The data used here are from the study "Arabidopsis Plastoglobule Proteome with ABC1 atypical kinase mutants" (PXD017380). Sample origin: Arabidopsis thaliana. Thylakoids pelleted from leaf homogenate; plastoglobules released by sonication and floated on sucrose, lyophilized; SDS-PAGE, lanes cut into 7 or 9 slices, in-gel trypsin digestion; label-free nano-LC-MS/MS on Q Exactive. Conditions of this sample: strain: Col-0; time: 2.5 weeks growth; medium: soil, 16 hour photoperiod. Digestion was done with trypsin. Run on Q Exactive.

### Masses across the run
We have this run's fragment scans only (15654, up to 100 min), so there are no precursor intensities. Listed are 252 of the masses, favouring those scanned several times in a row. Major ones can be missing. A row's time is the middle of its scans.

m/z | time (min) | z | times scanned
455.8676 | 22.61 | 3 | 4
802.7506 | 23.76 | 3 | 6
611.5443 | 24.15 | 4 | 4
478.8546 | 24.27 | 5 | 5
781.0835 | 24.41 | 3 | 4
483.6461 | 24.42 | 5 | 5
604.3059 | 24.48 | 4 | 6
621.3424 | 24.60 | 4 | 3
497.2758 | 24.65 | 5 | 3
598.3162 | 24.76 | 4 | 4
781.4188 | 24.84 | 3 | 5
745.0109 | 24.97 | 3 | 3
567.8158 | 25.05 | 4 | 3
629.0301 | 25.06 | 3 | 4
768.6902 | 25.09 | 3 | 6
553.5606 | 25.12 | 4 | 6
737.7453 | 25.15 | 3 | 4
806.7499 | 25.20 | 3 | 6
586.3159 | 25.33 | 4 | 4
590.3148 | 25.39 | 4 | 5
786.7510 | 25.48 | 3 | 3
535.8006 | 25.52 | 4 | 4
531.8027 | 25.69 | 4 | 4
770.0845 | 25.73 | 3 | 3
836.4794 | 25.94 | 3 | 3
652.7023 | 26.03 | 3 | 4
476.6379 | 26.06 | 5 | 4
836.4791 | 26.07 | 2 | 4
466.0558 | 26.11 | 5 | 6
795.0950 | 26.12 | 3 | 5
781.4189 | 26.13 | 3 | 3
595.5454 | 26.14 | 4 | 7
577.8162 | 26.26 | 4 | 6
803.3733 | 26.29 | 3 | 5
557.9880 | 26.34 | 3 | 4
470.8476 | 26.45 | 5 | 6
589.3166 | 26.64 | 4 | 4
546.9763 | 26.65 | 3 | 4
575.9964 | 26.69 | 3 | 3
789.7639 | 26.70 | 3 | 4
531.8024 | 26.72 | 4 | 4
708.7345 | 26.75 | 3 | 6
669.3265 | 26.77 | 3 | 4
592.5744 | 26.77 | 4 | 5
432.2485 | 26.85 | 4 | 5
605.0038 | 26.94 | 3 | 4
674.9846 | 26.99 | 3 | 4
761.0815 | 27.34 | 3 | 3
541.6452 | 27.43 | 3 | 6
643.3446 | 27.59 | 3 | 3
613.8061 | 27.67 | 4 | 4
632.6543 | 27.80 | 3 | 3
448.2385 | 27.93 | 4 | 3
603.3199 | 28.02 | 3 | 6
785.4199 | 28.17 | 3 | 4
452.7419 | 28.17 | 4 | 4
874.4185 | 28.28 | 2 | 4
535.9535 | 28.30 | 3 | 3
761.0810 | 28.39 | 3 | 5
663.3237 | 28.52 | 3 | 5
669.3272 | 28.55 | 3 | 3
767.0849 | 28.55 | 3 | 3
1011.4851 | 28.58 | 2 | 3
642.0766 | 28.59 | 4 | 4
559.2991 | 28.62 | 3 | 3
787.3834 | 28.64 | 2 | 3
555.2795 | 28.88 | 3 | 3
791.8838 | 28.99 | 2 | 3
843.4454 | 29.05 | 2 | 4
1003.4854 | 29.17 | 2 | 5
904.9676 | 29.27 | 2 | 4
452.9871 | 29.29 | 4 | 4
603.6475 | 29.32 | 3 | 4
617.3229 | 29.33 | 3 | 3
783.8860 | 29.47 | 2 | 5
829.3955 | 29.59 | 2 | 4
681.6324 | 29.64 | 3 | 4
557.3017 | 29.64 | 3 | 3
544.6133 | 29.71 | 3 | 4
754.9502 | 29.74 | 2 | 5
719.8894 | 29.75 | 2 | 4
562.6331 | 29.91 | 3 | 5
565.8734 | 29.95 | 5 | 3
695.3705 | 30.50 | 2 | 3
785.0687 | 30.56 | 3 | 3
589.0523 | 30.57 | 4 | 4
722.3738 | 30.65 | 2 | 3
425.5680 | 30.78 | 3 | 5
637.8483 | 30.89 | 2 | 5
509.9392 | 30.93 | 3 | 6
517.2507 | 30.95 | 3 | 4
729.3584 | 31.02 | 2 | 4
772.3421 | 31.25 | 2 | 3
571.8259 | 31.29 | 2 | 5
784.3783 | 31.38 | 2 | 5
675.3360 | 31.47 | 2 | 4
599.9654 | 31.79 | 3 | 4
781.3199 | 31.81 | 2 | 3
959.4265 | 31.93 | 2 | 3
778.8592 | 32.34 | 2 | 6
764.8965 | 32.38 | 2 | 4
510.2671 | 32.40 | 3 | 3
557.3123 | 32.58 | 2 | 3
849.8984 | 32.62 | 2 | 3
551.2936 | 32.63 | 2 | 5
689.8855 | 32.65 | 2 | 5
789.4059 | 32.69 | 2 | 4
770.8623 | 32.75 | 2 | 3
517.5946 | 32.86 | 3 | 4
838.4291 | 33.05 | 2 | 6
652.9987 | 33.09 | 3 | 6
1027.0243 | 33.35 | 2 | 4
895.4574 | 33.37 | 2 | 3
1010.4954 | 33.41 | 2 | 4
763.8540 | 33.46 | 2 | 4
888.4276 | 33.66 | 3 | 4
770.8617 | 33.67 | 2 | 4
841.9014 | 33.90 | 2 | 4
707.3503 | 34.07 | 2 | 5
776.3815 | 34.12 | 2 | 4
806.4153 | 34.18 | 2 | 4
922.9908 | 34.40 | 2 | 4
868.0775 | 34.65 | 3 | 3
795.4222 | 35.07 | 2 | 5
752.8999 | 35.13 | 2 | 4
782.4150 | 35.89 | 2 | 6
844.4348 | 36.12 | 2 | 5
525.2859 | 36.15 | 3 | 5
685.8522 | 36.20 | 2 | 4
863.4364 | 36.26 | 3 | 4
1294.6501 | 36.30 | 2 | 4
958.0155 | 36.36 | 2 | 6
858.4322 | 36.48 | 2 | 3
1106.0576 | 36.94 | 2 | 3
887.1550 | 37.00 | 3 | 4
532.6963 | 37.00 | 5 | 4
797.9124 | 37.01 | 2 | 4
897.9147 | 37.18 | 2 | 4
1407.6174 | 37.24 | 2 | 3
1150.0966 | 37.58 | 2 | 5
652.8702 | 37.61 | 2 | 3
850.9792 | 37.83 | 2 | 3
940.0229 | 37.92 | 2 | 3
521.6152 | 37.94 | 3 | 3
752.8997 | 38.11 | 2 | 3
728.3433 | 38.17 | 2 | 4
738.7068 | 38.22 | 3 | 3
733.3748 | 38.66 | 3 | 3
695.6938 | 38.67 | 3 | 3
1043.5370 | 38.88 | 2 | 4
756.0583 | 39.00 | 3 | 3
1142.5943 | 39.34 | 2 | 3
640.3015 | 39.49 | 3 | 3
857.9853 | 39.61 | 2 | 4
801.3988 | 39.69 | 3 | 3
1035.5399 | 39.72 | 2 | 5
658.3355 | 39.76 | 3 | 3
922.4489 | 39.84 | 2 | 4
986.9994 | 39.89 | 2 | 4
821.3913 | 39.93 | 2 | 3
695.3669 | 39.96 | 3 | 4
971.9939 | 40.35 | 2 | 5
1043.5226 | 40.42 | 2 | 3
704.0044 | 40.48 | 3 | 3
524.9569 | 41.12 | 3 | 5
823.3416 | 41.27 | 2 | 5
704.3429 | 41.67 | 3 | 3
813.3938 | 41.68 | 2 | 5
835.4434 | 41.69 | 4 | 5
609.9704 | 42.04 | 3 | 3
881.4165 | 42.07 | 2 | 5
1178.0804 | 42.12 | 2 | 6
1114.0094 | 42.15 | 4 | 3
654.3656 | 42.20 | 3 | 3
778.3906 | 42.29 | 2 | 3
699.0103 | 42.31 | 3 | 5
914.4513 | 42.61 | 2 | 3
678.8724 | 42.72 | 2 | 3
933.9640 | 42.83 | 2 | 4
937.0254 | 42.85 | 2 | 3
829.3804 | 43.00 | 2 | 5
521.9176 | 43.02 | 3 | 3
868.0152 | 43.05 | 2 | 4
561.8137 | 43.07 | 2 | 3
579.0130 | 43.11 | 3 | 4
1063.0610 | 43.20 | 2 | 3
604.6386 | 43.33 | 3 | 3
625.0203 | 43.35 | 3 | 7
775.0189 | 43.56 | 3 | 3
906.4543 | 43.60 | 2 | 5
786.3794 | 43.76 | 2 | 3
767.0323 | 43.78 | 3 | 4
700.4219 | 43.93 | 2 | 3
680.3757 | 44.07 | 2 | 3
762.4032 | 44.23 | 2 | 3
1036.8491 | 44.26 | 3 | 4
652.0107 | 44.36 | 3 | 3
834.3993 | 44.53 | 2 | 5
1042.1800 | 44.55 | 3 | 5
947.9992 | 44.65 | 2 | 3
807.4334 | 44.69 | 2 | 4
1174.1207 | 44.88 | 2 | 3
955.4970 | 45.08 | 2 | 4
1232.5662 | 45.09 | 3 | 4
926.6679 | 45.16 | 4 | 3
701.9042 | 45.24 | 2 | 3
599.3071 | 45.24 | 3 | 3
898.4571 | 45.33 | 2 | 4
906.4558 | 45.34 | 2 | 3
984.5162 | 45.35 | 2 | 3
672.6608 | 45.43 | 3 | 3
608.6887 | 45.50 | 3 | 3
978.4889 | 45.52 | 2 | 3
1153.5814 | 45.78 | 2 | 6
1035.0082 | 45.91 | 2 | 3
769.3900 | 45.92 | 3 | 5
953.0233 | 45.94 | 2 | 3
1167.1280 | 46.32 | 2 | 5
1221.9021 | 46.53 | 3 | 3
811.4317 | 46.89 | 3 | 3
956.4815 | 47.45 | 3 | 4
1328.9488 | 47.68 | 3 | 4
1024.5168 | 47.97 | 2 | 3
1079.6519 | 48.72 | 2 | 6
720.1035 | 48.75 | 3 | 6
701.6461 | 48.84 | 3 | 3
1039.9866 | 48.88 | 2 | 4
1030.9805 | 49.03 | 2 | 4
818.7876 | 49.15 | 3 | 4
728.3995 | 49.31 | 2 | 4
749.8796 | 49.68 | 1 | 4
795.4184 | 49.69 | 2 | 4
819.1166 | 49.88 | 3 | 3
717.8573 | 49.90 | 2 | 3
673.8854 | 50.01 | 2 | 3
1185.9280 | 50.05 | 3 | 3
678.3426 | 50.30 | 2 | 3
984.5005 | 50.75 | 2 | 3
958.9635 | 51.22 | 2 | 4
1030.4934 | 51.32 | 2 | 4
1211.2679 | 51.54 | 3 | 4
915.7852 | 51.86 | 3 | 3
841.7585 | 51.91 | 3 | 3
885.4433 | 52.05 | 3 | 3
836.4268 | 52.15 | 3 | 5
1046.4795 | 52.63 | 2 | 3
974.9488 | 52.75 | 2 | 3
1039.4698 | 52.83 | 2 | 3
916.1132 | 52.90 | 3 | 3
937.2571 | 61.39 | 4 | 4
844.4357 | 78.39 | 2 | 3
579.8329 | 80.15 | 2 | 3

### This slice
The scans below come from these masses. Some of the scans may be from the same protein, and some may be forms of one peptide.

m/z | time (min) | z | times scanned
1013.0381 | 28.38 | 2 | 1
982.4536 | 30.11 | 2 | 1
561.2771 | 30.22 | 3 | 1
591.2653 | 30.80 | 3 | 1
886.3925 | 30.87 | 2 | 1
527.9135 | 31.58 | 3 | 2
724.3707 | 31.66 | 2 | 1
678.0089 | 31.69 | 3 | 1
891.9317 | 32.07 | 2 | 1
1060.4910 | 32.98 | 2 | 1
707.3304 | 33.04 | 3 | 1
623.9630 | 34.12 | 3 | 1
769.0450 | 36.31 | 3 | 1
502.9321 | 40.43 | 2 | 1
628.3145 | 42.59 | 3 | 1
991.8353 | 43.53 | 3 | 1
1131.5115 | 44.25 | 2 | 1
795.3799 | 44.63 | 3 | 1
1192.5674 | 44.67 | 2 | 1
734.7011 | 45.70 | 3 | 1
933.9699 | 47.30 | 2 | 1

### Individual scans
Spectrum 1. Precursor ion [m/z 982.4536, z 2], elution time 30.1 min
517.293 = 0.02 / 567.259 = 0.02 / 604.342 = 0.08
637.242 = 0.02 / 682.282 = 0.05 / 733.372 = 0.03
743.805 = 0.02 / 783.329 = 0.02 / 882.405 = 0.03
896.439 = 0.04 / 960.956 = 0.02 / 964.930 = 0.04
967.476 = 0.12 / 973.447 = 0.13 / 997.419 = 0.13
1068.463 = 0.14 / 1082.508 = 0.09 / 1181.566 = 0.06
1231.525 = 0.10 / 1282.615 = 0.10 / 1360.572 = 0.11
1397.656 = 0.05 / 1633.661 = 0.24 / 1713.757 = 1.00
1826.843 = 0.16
Best candidate: HLGGSDDTVDAYESGELAK [very strong, 99%]
Protein: Glutaredoxin-C4 (GRXC4, Q8LFQ6)
Fragment matches: y5 517.29, b6 567.26, y6 604.34, b7 682.28, y7 733.37, b15-H2O²⁺ 743.81, b8 783.33, b9 882.41, y8 896.44, y9 967.48, precursor-H2O²⁺ 973.45, b10 997.42, b11 1068.46, y10 1082.51, y11 1181.57, b12 1231.53, y12 1282.62, b13 1360.57, y13 1397.66, b16 1633.66, y17 1713.76, y18 1826.84

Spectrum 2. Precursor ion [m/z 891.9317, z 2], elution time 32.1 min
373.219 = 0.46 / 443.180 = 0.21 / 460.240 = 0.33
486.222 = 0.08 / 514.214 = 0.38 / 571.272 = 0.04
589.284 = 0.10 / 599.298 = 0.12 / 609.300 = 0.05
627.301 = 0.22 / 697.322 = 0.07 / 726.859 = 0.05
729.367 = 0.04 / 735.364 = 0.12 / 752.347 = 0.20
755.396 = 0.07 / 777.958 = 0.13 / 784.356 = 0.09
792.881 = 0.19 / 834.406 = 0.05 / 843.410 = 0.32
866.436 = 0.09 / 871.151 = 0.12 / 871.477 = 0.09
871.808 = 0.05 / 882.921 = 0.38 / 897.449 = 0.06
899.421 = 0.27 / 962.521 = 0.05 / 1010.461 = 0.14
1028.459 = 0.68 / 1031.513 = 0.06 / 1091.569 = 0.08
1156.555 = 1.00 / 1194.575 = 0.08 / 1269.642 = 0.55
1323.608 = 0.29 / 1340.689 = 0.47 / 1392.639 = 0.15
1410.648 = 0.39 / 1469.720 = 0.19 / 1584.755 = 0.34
Best candidate: PTDEALKEFYESPEK [very strong, 99%]
Protein: Lipoxygenase 2, chloroplastic (LOX2, P38418)
Fragment matches: b4 443.18, y4 460.24, a5 486.22, b5 514.21, y5-H2O 571.27, y5 589.28, b6 627.30, b12-NH3²⁺ 697.32, y12-NH3²⁺ 726.86, y12²⁺ 735.36, y6 752.35, b7 755.40, y13-NH3²⁺ 784.36, y13²⁺ 792.88, y14-H2O²⁺ 834.41, y14²⁺ 843.41, b8-H2O 866.44, precursor-H2O²⁺ 882.92, y7 899.42, y8-H2O 1010.46, y8 1028.46, b9 1031.51, y9 1156.56, b10 1194.58, y10 1269.64, b11 1323.61, y11 1340.69, b12-H2O 1392.64, b12 1410.65, y12 1469.72, y13 1584.76

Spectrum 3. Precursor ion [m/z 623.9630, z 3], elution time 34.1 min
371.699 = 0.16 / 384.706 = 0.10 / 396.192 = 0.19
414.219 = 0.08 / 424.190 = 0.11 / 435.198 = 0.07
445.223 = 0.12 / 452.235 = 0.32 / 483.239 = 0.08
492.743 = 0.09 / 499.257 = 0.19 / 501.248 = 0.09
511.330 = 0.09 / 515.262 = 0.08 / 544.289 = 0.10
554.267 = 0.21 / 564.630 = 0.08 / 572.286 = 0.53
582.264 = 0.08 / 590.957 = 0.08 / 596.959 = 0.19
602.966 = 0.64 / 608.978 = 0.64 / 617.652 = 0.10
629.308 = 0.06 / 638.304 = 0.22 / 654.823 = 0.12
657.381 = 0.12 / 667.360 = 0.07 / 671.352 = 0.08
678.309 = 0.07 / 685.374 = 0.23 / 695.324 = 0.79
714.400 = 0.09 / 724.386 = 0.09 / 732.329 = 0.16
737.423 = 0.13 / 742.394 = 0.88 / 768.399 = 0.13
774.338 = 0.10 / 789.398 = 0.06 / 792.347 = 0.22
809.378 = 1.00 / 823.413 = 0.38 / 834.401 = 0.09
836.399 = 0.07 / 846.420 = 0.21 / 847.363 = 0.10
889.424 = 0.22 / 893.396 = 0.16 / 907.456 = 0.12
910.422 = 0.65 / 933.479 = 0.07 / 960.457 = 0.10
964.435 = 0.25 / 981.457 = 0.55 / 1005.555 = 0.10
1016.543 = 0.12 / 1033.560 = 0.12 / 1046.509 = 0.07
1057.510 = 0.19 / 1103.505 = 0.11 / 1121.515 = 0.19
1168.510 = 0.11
Best candidate: HLYSAIGM(ox)ATNGWYNR [very strong, 99%]
Protein: PsbP domain-containing protein 3, chloroplastic (PPD3, Q9S720)
Fragment matches: b7²⁺ 371.70, b3 414.22, y3-NH3 435.20, b8²⁺ 445.22, y3 452.24, b4-H2O 483.24, b4 501.25, a5 544.29, b5-H2O 554.27, b5 572.29, y4 638.30, b6-H2O 667.36, y5-NH3 678.31, b6 685.37, y5 695.32, a7 714.40, b7-H2O 724.39, b7 742.39, y6-NH3 792.35, y6 809.38, b8 889.42, y7-NH3 893.40, y7 910.42, b9 960.46, y8-NH3 964.44, y8 981.46, y10-CH4SO 1121.52, y10-NH3 1168.51

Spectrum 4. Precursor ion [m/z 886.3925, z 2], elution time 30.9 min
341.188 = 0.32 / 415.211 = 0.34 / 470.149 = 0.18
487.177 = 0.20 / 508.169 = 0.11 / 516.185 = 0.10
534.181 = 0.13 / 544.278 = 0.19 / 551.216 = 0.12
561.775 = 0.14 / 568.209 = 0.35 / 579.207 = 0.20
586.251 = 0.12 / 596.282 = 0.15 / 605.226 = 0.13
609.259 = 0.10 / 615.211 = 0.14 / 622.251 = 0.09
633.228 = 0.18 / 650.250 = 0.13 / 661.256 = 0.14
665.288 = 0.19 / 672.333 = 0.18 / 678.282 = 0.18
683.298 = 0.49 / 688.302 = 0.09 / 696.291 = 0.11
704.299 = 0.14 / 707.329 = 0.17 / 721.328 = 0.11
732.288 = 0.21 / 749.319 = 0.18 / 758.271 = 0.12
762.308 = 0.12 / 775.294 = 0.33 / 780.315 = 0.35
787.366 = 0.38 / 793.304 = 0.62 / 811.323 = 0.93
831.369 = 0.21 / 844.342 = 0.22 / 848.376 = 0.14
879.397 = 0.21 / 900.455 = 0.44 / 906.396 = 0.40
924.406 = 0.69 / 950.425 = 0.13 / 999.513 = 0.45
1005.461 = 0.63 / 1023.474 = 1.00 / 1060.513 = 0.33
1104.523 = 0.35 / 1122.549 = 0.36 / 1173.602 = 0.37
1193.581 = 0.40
Best candidate: YDDNAAVVIDQEGNPK plus an aluminium ion in place of three protons (+23.958 Da), site not determined [strong, 90%]
Protein: Large ribosomal subunit protein uL14c (rpl14, P56792)
Fragment matches: y3-NH3 341.19, b4 508.17, y5 544.28, a5 551.22, y10²⁺ 561.78, b5 579.21, a6 622.25, b6-NH3 633.23, b6 650.25, y6 672.33, b7-NH3 732.29, b7 749.32, y7-H2O 793.30, y7 811.32, b8-NH3 831.37, b8 848.38, y8-H2O 906.40, y8 924.41, y9-H2O 1005.46, y9 1023.47, y10-H2O 1104.52, y10 1122.55, y11 1193.58

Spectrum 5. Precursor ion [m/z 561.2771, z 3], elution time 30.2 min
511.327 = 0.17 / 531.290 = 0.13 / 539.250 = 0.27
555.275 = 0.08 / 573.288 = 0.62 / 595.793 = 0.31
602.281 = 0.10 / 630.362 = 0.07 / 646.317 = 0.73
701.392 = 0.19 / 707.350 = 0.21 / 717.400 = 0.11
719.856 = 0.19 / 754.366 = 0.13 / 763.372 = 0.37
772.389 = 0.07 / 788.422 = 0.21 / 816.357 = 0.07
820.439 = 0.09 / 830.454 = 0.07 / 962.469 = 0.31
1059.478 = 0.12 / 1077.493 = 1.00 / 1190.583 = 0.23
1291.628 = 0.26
Best candidate: GVSFTIDC(pam)SKPVDDK [strong, 90%]
Protein: Large ribosomal subunit protein eL22z (RPL22B, Q9M9W1) (or a close relative)
Fragment matches: y9²⁺ 539.25, b10²⁺ 555.28, y5 573.29, y10²⁺ 595.79, y11²⁺ 646.32, y6 701.39, y12²⁺ 719.86, y13-H2O²⁺ 754.37, y13²⁺ 763.37, y7 788.42, y8 962.47, y9-H2O 1059.48, y9 1077.49, y10 1190.58, y11 1291.63

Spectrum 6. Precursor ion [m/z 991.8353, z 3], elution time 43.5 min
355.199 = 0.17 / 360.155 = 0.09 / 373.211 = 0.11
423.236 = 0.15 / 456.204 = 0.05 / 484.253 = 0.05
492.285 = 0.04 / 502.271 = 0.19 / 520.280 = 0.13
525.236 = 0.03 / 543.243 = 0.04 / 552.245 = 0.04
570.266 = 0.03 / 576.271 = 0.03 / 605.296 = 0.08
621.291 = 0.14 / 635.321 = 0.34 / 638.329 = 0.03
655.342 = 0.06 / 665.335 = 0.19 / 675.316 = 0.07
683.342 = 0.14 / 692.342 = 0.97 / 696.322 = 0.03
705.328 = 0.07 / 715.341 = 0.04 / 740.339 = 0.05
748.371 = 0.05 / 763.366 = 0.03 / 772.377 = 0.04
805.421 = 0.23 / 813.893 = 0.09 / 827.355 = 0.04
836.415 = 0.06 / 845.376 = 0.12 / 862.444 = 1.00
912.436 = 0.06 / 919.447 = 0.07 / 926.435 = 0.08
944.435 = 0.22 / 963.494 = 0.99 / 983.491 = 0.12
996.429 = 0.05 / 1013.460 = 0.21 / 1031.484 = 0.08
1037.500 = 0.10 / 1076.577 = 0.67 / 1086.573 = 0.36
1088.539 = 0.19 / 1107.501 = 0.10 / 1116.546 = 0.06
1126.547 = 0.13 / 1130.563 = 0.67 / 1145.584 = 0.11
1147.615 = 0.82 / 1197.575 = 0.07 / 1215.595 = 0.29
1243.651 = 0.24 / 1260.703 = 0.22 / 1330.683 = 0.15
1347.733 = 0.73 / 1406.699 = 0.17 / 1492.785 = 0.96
Best candidate: SITAFYPQETSTSNVSIAITGLGPDFTR [very strong, 99%]
Protein: PsbP domain-containing protein 3, chloroplastic (PPD3, Q9S720)
Fragment matches: b4-H2O 355.20, int(PDF) 360.16, b4 373.21, y3 423.24, a5 492.29, b5-H2O 502.27, b5 520.28, int(PQETS) 543.24, y5 635.32, b6-H2O 665.34, y6-NH3 675.32, b6 683.34, y6 692.34, y7 805.42, y8 862.44, y9 963.49, b9 1037.50, y10 1076.58, y11 1147.62, y12 1260.70, y13 1347.73

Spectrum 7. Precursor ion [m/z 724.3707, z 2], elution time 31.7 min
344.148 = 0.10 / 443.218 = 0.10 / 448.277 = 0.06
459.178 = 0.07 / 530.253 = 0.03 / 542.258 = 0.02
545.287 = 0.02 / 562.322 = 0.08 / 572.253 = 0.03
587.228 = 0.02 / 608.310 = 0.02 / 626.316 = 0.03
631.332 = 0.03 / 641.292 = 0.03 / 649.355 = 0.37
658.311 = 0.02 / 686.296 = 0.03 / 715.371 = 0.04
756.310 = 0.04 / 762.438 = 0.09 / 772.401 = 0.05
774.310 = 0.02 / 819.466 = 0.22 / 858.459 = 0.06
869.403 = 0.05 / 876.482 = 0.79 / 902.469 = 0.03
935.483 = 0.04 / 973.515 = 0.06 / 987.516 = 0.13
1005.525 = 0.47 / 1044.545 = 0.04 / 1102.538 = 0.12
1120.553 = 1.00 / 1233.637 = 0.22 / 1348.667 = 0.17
Best candidate: VDIDEGGISNTISK [very strong, 99%]
Protein: Thioredoxin O1, mitochondrial (At2g35010, O64764)
Fragment matches: int(DID) 344.15, b4 443.22, y4 448.28, y5 562.32, b5 572.25, y12-H2O²⁺ 608.31, y6 649.36, a7 658.31, b7 686.30, precursor-H2O²⁺ 715.37, y7 762.44, y8 819.47, y9 876.48, y10-H2O 987.52, y10 1005.53, y11-H2O 1102.54, y11 1120.55, y12 1233.64, y13 1348.67

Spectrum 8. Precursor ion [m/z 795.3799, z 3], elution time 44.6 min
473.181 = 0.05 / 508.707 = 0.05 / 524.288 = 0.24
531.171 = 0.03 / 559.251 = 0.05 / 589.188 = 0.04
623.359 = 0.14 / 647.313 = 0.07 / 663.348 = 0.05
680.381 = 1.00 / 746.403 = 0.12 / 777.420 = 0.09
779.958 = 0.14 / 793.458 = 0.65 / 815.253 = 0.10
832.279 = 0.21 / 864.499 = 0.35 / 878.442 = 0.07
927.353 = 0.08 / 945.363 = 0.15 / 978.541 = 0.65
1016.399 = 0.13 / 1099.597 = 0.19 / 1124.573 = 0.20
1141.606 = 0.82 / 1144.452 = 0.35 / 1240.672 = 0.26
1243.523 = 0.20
Best candidate: WDGDDQDLAQVYNALGVSYVR [very strong, 99%]
Protein: Tetratricopeptide repeat domain-containing protein PYG7, chloroplastic (PYG7, B9DHG0)
Fragment matches: y4 524.29, b5 589.19, y5 623.36, y6-NH3 663.35, y6 680.38, y7 793.46, b7-NH3 815.25, b7 832.28, y8 864.50, b8-H2O 927.35, b8 945.36, y9 978.54, b9 1016.40, y10-NH3 1124.57, y10 1141.61, b10 1144.45, y11 1240.67, b11 1243.52

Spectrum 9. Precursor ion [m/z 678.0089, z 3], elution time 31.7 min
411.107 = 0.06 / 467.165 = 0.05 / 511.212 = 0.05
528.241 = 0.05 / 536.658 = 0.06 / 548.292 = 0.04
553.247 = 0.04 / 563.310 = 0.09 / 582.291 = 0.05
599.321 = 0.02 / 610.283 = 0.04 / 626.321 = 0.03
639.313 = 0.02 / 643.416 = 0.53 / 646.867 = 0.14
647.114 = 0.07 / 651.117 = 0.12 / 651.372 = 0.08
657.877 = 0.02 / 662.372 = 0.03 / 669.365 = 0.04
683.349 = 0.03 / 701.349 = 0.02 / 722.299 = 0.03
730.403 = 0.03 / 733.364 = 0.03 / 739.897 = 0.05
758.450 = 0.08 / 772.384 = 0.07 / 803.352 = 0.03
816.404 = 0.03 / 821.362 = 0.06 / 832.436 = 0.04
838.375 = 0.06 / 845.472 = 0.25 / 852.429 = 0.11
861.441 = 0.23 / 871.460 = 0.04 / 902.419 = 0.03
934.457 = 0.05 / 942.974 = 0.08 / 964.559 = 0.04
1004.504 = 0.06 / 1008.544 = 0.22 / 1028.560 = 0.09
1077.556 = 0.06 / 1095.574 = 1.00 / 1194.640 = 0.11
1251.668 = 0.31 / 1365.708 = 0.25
Best candidate: FYGGELNGVSYSDPATVKK [very strong, 99%]
Protein: Photosystem II CP47 reaction center protein (psbB, P56777)
Fragment matches: y10²⁺ 548.29, y6 643.42, y13²⁺ 683.35, y14²⁺ 739.90, y7 758.45, b8-NH3 821.36, b8 838.38, y8 845.47, y17-H2O²⁺ 852.43, y17²⁺ 861.44, b18-H2O²⁺ 934.46, y18²⁺ 942.97, y9 1008.54, y10-H2O 1077.56, y10 1095.57, y11 1194.64, y12 1251.67, y13 1365.71

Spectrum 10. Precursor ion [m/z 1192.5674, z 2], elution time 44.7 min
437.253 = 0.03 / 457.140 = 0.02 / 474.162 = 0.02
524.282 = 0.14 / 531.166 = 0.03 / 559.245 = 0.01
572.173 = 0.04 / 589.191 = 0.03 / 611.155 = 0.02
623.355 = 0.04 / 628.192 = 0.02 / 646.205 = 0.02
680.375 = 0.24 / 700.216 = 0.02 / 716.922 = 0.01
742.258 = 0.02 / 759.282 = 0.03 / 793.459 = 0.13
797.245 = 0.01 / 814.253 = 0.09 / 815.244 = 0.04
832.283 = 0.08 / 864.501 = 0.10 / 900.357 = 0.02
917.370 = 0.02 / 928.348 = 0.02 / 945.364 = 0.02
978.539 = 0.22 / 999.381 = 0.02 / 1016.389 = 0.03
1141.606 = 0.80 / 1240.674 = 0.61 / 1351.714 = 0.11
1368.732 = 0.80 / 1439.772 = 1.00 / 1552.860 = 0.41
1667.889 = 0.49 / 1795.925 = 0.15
The same neutral mass as scan 8, at another charge and at about the same time. Recurring here: that scan's y4, y5, y6, y7, y8, y9, y10 and y11.
Best candidate: WDGDDQDLAQVYNALGVSYVR [very strong, 99%]
Protein: Tetratricopeptide repeat domain-containing protein PYG7, chloroplastic (PYG7, B9DHG0)
Fragment matches: y3 437.25, b4 474.16, y4 524.28, b5 589.19, y5 623.36, y6 680.38, b6-NH3 700.22, y7 793.46, b7-NH3 815.24, b7 832.28, y8 864.50, a8 917.37, b8-NH3 928.35, b8 945.36, y9 978.54, b9-NH3 999.38, b9 1016.39, y10 1141.61, y11 1240.67, y12-NH3 1351.71, y12 1368.73, y13 1439.77, y14 1552.86, y15 1667.89, y16 1795.93

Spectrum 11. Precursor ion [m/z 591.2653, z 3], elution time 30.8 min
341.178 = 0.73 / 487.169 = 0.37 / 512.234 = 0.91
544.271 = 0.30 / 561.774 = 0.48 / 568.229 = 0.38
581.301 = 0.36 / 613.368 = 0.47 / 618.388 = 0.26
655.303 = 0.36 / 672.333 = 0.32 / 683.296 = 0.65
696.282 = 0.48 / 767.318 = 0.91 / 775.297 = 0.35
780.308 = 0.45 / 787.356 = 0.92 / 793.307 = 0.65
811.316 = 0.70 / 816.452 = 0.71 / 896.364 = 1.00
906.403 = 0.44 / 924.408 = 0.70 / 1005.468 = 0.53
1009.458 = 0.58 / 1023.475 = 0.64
Best candidate: YDDNAAVVIDQEGNPK plus an aluminium ion in place of three protons (+23.958 Da), site not determined [weak, 40%]
Protein: Large ribosomal subunit protein uL14c (rpl14, P56792), if the peptide is right
Fragment matches: y3-NH3 341.18, y9²⁺ 512.23, y10²⁺ 561.77, y5 568.23, y6 696.28, y7-H2O 793.31, y7 811.32, y8-H2O 906.40, y8 924.41, y9-H2O 1005.47, y9 1023.48

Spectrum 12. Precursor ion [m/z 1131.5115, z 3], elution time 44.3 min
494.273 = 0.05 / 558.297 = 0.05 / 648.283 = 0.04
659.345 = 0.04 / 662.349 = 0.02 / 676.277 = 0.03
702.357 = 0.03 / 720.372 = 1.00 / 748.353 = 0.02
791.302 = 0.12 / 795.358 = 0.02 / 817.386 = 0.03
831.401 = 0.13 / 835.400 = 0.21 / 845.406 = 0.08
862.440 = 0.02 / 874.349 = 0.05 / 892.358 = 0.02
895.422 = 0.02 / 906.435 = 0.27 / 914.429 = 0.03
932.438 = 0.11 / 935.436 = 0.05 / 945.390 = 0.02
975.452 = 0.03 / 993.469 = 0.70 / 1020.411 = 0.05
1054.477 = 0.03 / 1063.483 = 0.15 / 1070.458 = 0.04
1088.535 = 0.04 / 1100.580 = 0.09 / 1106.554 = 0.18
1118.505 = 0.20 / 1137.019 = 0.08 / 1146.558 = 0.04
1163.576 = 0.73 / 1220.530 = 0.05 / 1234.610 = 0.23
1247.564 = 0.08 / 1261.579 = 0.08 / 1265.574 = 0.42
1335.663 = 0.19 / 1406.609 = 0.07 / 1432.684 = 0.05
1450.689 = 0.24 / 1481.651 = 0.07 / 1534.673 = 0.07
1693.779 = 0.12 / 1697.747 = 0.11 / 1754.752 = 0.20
Best candidate: not identified

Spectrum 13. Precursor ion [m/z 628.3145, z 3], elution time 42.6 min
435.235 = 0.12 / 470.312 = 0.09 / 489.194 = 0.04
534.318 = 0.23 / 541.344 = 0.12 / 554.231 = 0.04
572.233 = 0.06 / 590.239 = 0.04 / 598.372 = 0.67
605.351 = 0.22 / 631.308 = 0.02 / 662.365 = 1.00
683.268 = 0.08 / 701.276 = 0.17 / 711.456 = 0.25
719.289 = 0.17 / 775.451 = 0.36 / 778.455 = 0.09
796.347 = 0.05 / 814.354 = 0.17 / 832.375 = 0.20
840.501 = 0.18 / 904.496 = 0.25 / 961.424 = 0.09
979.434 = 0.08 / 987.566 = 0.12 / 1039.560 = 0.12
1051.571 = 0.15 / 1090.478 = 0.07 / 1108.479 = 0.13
Best candidate: SGDASATELFELGAVM(ox)LR [very strong, 99%]
Protein: Tetratricopeptide repeat domain-containing protein PYG7, chloroplastic (PYG7, B9DHG0)
Fragment matches: y3 435.24, y4-CH4SO 470.31, b6 489.19, y5-CH4SO 541.34, b7-H2O 572.23, b7 590.24, y6-CH4SO 598.37, y5 605.35, y6 662.37, b8-H2O 701.28, y7-CH4SO 711.46, b8 719.29, y7 775.45, b9-H2O 814.35, b9 832.38, y8 904.50, b10-H2O 961.42, b10 979.43, y9-CH4SO 987.57, y9 1051.57, b11-H2O 1090.48, b11 1108.48

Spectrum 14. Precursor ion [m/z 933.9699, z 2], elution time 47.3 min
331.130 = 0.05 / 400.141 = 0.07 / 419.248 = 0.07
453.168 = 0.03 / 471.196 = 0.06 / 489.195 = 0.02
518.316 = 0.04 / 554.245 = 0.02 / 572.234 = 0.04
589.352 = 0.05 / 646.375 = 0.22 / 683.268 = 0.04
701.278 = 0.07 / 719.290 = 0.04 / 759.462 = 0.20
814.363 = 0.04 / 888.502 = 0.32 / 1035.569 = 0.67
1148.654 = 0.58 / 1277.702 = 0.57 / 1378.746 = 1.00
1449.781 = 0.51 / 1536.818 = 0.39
Relative to scan 13, the neutral mass is about 16.00 Da lighter. Shared peaks include scan 13's b6 and b8. Shifted by that mass: that scan's y3 to 419.25, y5 to 589.35, y6 to 646.38, y7 to 759.46, y8 to 888.50.
Best candidate: SGDASATELFELGAVMLR [very strong, 99%]
Protein: Tetratricopeptide repeat domain-containing protein PYG7, chloroplastic (PYG7, B9DHG0)
Fragment matches: b4 331.13, y3 419.25, b6 489.20, y4 518.32, b7-H2O 572.23, y5 589.35, y6 646.38, b8-H2O 701.28, b8 719.29, y7 759.46, b9-H2O 814.36, y8 888.50, y9 1035.57, y10 1148.65, y11 1277.70, y12 1378.75, y13 1449.78, y14 1536.82

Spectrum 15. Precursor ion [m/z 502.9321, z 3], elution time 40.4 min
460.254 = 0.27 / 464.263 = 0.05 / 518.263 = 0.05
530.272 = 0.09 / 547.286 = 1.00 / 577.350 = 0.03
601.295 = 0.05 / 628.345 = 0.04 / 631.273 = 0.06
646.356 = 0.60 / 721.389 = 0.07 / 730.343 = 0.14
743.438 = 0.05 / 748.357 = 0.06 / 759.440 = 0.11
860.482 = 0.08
Best candidate: VEAFAETLVSGLDR [strong, 90%]
Protein: PsbP domain-containing protein 3, chloroplastic (PPD3, Q9S720)
Fragment matches: y4 460.25, b5 518.26, y5 547.29, y6-H2O 628.35, y6 646.36, b7-H2O 730.34, b7 748.36, y7 759.44, y8 860.48

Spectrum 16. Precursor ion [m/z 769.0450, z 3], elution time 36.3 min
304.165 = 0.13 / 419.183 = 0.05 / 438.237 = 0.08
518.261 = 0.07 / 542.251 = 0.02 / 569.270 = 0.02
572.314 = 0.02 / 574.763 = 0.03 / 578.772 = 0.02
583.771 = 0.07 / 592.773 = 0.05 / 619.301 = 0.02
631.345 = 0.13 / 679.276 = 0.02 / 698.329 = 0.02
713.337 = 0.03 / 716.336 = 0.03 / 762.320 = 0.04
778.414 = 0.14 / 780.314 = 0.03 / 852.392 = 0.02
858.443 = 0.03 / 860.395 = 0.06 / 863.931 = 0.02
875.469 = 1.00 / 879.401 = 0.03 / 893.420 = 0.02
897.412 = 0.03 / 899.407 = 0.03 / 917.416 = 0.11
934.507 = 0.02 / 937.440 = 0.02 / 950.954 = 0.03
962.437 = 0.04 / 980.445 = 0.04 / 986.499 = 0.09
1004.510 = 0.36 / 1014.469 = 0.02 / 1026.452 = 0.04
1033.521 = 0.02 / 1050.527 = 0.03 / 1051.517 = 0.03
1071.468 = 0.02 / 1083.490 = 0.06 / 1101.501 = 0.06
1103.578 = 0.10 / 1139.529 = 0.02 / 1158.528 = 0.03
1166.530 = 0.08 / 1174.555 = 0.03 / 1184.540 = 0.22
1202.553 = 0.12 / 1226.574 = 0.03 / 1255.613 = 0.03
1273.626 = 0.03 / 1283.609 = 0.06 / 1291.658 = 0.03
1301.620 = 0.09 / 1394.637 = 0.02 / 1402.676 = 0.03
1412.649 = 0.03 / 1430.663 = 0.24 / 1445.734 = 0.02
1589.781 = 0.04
Best candidate: GFSISSHGSGPSTVEPFLVDER [very strong, 99%]
Protein: DUF2996 family protein (AXX17_At2g03080, A0A178VV90)
Fragment matches: y2 304.17, y7²⁺ 438.24, y4 518.26, b12-H2O²⁺ 542.25, int(PFLVD) 572.31, b13-H2O²⁺ 592.77, y5 631.35, b7-H2O 698.33, b7 716.34, y6 778.41, y7-NH3 858.44, b9 860.40, y16²⁺ 863.93, y7 875.47, b10-H2O 899.41, b10 917.42, y18²⁺ 950.95, y8-H2O 986.50, y8 1004.51, b11 1014.47, b12-H2O 1083.49, b12 1101.50, y9 1103.58, a13 1174.56, b13-H2O 1184.54, b13 1202.55, a14 1273.63, b14-H2O 1283.61, y11 1291.66, b14 1301.62, a15 1402.68, b15-H2O 1412.65, b15 1430.66, y13 1445.73, y15 1589.78

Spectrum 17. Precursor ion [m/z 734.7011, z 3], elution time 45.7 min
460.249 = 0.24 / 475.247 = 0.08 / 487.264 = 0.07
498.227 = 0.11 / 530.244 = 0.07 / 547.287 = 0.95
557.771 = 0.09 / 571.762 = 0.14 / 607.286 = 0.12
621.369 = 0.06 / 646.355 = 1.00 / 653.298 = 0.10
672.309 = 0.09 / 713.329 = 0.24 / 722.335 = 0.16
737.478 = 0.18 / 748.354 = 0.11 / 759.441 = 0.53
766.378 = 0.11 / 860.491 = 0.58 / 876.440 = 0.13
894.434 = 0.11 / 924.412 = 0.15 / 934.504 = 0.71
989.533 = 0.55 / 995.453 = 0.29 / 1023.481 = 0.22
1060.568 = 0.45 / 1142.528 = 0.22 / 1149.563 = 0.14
Compared with scan 15, this peptide measures about 695.31 Da heavier. Shared peaks include scan 15's y4, y5, y6, y7 and y8.
Best candidate: M(ox)ESFGKVEAFAETLVSGLDR [strong, 90%]
Protein: PsbP domain-containing protein 3, chloroplastic (PPD3, Q9S720)
Fragment matches: y4 460.25, b9²⁺ 498.23, y5 547.29, b10²⁺ 571.76, b11²⁺ 607.29, y6 646.36, b13-H2O²⁺ 713.33, b13²⁺ 722.34, y7 759.44, y8 860.49, b8 924.41, y9 989.53, b9 995.45, y10 1060.57, b10 1142.53, b11-CH4SO 1149.56

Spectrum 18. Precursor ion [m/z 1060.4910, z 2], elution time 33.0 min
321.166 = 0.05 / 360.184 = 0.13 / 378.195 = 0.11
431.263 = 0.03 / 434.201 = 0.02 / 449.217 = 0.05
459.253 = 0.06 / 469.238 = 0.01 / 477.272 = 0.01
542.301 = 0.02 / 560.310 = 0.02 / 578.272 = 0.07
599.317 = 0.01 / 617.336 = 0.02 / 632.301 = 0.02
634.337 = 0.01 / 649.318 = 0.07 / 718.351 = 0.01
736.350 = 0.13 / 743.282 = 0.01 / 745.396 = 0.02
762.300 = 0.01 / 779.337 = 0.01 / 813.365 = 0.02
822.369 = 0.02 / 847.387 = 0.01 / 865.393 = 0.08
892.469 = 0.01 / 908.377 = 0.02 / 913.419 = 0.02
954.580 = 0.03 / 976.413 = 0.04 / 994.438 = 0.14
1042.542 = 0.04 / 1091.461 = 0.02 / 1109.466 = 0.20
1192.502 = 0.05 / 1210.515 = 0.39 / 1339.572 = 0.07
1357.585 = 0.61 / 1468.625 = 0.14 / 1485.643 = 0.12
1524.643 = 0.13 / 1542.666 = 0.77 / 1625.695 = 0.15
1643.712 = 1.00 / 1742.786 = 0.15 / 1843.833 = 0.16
Best candidate: LYTVTGQFTDEESAEQSSK [very strong, 99%]
Protein: PsbP domain-containing protein 3, chloroplastic (PPD3, Q9S720)
Fragment matches: b4 477.27, b5-H2O 560.31, b6-H2O 617.34, y6 649.32, y7 736.35, b7-H2O 745.40, y15-H2O²⁺ 813.37, y15²⁺ 822.37, y8-H2O 847.39, y8 865.39, b8-H2O 892.47, y17-H2O²⁺ 913.42, y9 994.44, y10-H2O 1091.46, y10 1109.47, y11-H2O 1192.50, y11 1210.52, y12-H2O 1339.57, y12 1357.59, y13-NH3 1468.63, y13 1485.64, y14-H2O 1524.64, y14 1542.67, y15-H2O 1625.70, y15 1643.71, y16 1742.79, y17 1843.83

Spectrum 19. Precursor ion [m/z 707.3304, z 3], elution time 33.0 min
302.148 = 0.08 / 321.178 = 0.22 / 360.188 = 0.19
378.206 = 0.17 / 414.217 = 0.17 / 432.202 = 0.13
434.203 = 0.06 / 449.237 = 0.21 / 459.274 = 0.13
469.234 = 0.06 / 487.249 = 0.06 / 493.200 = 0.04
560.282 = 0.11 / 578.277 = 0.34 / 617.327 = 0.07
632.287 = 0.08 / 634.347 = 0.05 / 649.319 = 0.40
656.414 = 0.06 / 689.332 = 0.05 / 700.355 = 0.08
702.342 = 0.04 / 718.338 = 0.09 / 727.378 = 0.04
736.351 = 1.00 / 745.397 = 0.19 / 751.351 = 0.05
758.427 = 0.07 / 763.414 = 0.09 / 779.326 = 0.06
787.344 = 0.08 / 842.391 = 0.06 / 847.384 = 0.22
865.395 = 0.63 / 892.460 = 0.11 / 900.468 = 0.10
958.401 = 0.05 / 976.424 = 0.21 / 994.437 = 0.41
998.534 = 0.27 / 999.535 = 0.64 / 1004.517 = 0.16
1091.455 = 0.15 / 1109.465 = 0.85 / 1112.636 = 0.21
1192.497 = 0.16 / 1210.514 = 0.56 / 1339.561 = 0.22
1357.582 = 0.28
Same neutral mass as scan 18, at another charge and at about the same time. The peaks in common include scan 18's y6, y7, y8, y9, y10, y11 and y12.
Best candidate: LYTVTGQFTDEESAEQSSK [very strong, 99%]
Protein: PsbP domain-containing protein 3, chloroplastic (PPD3, Q9S720)
Fragment matches: y3 321.18, b3 378.21, int(TGQF) 434.20, y4 449.24, y5 578.28, b6-H2O 617.33, y6-NH3 632.29, y6 649.32, y7-H2O 718.34, y7 736.35, b7-H2O 745.40, y8-H2O 847.38, y8 865.40, b8-H2O 892.46, y9-H2O 976.42, y9 994.44, y10-H2O 1091.46, y10 1109.47, y11-H2O 1192.50, y11 1210.51, y12-H2O 1339.56, y12 1357.58

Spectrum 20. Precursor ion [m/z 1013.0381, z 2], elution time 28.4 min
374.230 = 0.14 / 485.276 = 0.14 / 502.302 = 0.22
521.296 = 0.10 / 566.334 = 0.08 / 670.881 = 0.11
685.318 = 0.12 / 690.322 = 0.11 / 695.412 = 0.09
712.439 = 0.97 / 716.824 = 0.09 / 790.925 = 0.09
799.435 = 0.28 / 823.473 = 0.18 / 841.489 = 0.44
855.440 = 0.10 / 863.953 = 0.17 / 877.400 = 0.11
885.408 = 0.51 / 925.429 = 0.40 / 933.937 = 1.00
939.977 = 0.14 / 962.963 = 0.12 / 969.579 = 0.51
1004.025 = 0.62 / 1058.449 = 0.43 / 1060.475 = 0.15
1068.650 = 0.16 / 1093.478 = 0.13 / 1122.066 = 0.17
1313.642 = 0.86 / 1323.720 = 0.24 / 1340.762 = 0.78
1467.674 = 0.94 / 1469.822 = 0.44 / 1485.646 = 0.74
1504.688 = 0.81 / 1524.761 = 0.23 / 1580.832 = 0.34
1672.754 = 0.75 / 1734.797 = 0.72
Best candidate: ANIEQEGNTVKEPIQNIK [very strong, 99%]
Protein: Lipoxygenase 2, chloroplastic (LOX2, P38418)
Fragment matches: y4-NH3 485.28, y4 502.30, int(PIQNI) 566.33, y12²⁺ 670.88, b6 685.32, y6-NH3 695.41, y6 712.44, y14-NH3²⁺ 790.93, y14²⁺ 799.44, y7-H2O 823.47, y7 841.49, y15-NH3²⁺ 855.44, y15²⁺ 863.95, b17²⁺ 939.98, y8 969.58, precursor-H2O²⁺ 1004.03, y9 1068.65, b12 1313.64, y12-NH3 1323.72, y12 1340.76, y13 1469.82, y14-NH3 1580.83

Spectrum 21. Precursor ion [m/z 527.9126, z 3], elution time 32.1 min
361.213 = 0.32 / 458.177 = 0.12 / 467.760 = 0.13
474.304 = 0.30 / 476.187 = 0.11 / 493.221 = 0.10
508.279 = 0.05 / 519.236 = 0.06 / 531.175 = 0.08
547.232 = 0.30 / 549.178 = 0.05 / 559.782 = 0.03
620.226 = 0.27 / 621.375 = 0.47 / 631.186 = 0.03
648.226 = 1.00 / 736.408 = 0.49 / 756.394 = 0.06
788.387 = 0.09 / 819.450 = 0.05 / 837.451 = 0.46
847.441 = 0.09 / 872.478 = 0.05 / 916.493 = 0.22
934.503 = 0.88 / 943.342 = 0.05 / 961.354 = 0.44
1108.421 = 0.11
Best candidate: none found

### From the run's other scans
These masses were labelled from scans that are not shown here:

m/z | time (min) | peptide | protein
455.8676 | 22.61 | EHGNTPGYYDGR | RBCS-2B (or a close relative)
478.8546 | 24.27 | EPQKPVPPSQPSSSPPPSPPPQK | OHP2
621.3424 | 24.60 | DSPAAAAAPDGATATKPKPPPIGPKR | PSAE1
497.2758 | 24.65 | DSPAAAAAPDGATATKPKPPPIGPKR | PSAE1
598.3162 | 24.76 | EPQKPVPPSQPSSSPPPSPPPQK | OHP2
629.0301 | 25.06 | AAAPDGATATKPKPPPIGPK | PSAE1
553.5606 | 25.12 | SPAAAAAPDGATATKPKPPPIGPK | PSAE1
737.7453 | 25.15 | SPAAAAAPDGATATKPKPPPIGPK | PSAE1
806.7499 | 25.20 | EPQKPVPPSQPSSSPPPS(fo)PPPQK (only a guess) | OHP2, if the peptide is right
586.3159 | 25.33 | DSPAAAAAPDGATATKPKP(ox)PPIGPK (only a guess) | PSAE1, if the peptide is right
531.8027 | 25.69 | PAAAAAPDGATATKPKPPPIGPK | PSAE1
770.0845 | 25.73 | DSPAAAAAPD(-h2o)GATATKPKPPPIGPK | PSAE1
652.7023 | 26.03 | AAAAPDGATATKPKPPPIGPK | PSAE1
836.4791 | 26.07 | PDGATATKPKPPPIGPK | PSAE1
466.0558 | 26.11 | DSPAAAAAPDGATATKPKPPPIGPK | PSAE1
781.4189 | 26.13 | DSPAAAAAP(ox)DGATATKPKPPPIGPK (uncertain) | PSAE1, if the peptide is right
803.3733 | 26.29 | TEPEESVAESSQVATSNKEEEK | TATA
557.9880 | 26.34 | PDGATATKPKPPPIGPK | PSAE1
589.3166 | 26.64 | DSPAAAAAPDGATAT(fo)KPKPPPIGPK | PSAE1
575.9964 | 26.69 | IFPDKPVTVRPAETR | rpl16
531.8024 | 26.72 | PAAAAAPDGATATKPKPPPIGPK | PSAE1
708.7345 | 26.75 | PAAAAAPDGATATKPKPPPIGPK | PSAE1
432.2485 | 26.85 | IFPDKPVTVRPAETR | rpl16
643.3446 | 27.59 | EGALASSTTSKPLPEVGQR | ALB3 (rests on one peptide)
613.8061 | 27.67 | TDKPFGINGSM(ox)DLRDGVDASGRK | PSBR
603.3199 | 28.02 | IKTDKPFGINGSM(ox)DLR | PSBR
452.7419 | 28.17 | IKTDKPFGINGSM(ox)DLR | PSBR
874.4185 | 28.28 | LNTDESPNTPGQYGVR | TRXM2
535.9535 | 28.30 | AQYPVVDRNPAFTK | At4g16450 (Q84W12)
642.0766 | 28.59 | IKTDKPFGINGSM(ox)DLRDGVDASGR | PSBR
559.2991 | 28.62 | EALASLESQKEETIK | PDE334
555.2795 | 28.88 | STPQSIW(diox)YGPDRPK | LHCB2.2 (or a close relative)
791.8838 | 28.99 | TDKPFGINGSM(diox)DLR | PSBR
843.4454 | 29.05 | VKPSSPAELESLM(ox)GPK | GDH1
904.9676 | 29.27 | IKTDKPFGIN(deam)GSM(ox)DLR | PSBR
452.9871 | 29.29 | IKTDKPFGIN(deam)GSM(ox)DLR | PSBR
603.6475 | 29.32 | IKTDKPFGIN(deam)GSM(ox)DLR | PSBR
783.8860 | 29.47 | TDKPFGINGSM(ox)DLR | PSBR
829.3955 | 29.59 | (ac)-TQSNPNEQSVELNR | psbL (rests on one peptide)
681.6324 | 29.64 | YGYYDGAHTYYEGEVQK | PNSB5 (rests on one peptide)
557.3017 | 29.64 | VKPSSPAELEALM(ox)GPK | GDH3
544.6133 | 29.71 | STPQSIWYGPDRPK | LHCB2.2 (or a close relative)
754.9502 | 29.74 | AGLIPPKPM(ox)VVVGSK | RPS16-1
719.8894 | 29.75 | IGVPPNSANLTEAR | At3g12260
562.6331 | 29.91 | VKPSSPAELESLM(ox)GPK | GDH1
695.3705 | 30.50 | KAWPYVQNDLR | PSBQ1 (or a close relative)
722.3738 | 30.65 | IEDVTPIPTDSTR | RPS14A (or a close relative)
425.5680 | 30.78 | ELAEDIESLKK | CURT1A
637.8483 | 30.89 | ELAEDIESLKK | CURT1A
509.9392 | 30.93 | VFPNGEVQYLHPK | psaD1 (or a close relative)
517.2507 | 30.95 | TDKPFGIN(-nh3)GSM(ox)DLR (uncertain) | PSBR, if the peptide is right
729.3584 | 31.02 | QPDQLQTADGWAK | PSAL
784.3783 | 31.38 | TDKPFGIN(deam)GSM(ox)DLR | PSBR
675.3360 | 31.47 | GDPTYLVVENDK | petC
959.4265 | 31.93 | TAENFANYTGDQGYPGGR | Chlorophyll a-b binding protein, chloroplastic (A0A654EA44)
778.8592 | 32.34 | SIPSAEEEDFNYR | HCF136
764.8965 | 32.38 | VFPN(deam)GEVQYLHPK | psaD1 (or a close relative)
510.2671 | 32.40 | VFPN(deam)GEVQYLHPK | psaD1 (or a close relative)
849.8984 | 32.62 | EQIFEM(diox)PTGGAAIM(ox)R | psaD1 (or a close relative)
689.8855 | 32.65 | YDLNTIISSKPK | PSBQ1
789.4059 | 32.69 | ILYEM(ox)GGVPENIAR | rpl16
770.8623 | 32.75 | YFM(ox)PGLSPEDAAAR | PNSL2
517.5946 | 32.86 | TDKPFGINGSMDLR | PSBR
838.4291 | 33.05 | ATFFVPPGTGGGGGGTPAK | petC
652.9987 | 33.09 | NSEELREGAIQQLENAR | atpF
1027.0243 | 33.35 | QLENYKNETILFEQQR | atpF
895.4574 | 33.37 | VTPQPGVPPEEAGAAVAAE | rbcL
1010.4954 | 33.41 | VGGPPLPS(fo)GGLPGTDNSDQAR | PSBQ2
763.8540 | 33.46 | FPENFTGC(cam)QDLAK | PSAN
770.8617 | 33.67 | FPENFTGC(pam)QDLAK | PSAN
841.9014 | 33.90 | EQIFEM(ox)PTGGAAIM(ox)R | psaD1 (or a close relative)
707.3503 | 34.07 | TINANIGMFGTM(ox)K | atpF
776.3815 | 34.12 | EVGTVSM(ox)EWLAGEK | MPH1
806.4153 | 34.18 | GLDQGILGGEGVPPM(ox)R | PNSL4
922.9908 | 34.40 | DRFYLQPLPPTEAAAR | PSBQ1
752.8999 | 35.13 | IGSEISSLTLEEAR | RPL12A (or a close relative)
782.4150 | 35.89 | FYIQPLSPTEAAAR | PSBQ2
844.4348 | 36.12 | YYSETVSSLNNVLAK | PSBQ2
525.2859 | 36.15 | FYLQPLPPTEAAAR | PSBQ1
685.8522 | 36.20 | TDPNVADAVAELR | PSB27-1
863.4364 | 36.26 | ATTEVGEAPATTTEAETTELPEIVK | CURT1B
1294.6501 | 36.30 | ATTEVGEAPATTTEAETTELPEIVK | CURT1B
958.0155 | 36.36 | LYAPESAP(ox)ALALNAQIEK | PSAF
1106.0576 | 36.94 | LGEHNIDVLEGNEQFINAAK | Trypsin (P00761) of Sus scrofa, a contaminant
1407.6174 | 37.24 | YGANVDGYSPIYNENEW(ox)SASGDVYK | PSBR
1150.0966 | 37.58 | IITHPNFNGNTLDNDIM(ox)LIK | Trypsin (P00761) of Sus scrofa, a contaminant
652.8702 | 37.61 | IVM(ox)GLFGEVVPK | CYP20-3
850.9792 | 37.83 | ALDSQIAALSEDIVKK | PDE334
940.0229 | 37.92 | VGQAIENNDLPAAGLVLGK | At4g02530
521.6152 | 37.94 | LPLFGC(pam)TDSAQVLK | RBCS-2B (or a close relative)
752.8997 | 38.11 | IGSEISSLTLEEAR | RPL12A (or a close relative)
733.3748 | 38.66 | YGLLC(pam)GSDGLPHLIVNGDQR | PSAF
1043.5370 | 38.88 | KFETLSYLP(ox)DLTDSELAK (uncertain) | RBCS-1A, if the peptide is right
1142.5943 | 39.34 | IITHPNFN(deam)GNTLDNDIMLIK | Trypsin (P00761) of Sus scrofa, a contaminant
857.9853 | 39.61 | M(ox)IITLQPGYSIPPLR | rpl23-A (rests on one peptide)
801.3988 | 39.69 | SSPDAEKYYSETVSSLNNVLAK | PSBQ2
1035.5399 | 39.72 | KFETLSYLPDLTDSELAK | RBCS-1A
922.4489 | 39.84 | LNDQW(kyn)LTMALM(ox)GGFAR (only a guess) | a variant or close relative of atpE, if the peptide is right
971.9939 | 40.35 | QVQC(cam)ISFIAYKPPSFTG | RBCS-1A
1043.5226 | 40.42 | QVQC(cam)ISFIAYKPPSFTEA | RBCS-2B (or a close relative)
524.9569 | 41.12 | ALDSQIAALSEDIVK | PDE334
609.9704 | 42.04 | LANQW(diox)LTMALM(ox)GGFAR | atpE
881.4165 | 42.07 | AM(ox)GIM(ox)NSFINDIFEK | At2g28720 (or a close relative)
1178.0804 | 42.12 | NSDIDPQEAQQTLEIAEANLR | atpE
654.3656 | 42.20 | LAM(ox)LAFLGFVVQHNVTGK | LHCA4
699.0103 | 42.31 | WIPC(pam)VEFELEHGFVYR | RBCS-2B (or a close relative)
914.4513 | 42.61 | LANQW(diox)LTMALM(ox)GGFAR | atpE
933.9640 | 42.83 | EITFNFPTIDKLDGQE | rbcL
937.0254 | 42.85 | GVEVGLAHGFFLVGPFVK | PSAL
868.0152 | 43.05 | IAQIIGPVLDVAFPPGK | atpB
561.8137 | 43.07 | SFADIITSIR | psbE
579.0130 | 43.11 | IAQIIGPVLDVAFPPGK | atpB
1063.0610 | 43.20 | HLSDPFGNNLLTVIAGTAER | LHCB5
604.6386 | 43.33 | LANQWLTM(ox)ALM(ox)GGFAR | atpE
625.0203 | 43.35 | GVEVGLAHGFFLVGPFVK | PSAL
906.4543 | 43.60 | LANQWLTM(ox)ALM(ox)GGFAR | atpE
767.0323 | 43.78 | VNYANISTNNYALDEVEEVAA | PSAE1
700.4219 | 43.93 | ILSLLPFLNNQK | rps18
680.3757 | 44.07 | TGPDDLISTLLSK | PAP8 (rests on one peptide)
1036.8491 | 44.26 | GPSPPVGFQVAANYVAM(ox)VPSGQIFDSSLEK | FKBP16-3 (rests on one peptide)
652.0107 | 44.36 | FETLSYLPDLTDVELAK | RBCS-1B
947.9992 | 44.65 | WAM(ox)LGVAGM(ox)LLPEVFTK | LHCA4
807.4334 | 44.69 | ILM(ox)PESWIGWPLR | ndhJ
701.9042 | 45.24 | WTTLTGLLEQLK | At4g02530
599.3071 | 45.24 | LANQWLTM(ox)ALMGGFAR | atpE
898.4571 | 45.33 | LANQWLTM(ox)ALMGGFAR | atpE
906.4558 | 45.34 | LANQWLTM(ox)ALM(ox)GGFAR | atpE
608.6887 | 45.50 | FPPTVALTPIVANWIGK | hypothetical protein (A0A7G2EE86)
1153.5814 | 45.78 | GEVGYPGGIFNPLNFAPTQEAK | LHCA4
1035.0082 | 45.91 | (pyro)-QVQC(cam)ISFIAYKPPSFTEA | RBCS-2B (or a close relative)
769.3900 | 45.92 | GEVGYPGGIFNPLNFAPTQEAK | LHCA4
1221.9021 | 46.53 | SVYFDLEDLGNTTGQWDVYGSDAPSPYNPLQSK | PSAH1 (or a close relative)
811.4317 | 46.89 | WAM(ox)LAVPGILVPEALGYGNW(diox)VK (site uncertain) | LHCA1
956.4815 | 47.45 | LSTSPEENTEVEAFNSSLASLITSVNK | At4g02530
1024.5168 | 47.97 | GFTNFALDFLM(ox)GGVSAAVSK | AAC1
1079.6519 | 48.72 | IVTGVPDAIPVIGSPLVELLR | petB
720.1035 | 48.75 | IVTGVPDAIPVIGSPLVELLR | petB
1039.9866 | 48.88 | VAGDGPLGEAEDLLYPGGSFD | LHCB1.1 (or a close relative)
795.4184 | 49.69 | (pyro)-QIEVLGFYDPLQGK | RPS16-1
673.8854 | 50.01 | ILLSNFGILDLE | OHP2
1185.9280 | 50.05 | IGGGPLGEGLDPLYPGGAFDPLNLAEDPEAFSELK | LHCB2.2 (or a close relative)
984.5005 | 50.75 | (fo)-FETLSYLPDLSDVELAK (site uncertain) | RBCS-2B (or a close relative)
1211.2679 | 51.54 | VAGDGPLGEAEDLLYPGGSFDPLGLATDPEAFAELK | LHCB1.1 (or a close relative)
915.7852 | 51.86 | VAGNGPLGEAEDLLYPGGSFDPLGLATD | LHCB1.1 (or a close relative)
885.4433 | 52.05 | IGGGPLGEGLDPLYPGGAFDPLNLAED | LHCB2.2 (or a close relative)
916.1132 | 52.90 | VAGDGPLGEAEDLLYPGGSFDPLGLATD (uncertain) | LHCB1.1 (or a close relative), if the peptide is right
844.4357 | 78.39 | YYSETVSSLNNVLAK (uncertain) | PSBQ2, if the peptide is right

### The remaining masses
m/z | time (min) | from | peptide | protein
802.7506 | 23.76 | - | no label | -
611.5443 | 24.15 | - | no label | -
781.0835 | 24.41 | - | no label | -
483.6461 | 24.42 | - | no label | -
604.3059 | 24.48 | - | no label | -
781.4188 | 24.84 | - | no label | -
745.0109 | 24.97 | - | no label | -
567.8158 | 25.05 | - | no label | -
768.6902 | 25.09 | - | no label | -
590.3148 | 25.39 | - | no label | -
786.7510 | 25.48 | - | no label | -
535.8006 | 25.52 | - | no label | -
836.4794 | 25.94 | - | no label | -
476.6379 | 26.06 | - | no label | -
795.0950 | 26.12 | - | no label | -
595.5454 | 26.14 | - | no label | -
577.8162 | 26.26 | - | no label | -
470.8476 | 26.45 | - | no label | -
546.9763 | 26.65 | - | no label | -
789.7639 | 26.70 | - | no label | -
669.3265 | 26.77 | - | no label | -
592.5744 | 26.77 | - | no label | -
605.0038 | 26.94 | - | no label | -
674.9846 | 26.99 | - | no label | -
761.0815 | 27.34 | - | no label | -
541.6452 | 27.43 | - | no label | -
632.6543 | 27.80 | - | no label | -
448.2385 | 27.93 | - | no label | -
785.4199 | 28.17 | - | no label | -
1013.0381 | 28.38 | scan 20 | ANIEQEGNTVKEPIQNIK | LOX2
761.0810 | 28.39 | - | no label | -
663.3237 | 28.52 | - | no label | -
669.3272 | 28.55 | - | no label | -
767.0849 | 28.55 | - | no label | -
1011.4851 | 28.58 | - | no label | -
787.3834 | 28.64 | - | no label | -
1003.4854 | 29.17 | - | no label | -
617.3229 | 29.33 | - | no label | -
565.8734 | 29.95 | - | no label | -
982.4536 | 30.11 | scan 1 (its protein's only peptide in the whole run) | HLGGSDDTVDAYESGELAK | GRXC4 (rests on one peptide)
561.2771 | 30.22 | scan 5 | GVSFTIDC(pam)SKPVDDK | RPL22B (or a close relative)
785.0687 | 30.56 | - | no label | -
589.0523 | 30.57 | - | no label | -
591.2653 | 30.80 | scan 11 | YDDNAAVVIDQEGNPK + an aluminium ion in place of three protons (+23.958 Da) (site open) (only a guess) | rpl14, if the peptide is right
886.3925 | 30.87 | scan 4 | YDDNAAVVIDQEGNPK and an aluminium ion in place of three protons (+23.958 Da), position not fixed by the fragments | rpl14
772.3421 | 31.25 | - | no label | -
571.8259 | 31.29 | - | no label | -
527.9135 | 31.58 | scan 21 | no label | -
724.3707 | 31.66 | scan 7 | VDIDEGGISNTISK | At2g35010
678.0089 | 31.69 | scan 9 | FYGGELNGVSYSDPATVKK | psbB
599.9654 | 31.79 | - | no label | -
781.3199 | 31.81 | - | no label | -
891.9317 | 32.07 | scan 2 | PTDEALKEFYESPEK | LOX2
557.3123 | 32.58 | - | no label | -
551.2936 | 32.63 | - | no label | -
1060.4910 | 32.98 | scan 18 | LYTVTGQFTDEESAEQSSK | PPD3
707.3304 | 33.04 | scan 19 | LYTVTGQFTDEESAEQSSK | PPD3
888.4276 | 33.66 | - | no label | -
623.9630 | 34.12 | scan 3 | HLYSAIGM(ox)ATNGWYNR | PPD3
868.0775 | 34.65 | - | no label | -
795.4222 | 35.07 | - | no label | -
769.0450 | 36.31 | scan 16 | GFSISSHGSGPSTVEPFLVDER | DUF2996 family protein (A0A178VV90)
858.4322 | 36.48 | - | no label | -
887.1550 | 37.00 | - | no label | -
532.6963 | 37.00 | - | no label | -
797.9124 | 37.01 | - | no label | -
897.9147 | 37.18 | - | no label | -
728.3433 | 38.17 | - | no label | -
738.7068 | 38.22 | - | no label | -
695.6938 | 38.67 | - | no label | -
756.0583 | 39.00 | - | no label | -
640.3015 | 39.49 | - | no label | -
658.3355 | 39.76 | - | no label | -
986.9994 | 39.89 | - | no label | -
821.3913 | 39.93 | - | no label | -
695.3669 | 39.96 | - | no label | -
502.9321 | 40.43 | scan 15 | VEAFAETLVSGLDR | PPD3
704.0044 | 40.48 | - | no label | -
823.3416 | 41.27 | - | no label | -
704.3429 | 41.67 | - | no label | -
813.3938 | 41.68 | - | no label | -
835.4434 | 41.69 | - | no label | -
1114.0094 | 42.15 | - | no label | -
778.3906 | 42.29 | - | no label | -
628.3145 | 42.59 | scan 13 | SGDASATELFELGAVM(ox)LR | PYG7
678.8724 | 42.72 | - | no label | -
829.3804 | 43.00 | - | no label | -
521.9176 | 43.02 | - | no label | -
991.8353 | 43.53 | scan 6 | SITAFYPQETSTSNVSIAITGLGPDFTR | PPD3
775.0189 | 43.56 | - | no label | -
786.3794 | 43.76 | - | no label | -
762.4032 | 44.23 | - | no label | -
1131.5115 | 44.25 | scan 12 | no label | -
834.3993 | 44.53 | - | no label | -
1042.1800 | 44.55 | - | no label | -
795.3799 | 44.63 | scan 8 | WDGDDQDLAQVYNALGVSYVR | PYG7
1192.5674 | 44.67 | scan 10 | WDGDDQDLAQVYNALGVSYVR | PYG7
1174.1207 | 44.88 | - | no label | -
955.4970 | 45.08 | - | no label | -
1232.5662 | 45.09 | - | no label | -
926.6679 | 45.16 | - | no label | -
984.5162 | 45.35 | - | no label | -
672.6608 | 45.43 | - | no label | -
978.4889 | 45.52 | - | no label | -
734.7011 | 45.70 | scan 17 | M(ox)ESFGKVEAFAETLVSGLDR | PPD3
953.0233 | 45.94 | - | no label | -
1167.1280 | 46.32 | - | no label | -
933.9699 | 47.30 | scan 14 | SGDASATELFELGAVMLR | PYG7
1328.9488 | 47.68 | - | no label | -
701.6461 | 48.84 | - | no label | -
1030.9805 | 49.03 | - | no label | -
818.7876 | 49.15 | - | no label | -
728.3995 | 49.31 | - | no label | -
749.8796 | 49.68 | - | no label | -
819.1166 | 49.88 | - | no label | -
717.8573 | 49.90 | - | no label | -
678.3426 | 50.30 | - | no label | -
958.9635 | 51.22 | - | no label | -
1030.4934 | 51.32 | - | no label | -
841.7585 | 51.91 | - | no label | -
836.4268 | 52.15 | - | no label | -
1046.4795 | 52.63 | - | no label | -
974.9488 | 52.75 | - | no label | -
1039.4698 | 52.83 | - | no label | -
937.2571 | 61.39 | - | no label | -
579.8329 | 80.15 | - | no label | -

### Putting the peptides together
- Scans 2 and 20: 2 peptides of Lipoxygenase 2, chloroplastic (LOX2, P38418). These scans cover residues 57-74 and 776-790 of its 896 residues.
- Scans 3, 6, 15, 17, 18 and 19: 5 peptides of PsbP domain-containing protein 3, chloroplastic (PPD3, Q9S720). These scans cover residues 118-165 and 202-236 of its 247 residues.
- Scans 8, 10, 13 and 14: 2 peptides of Tetratricopeptide repeat domain-containing protein PYG7, chloroplastic (PYG7, B9DHG0). These scans cover residues 163-180 and 198-218 of its 301 residues.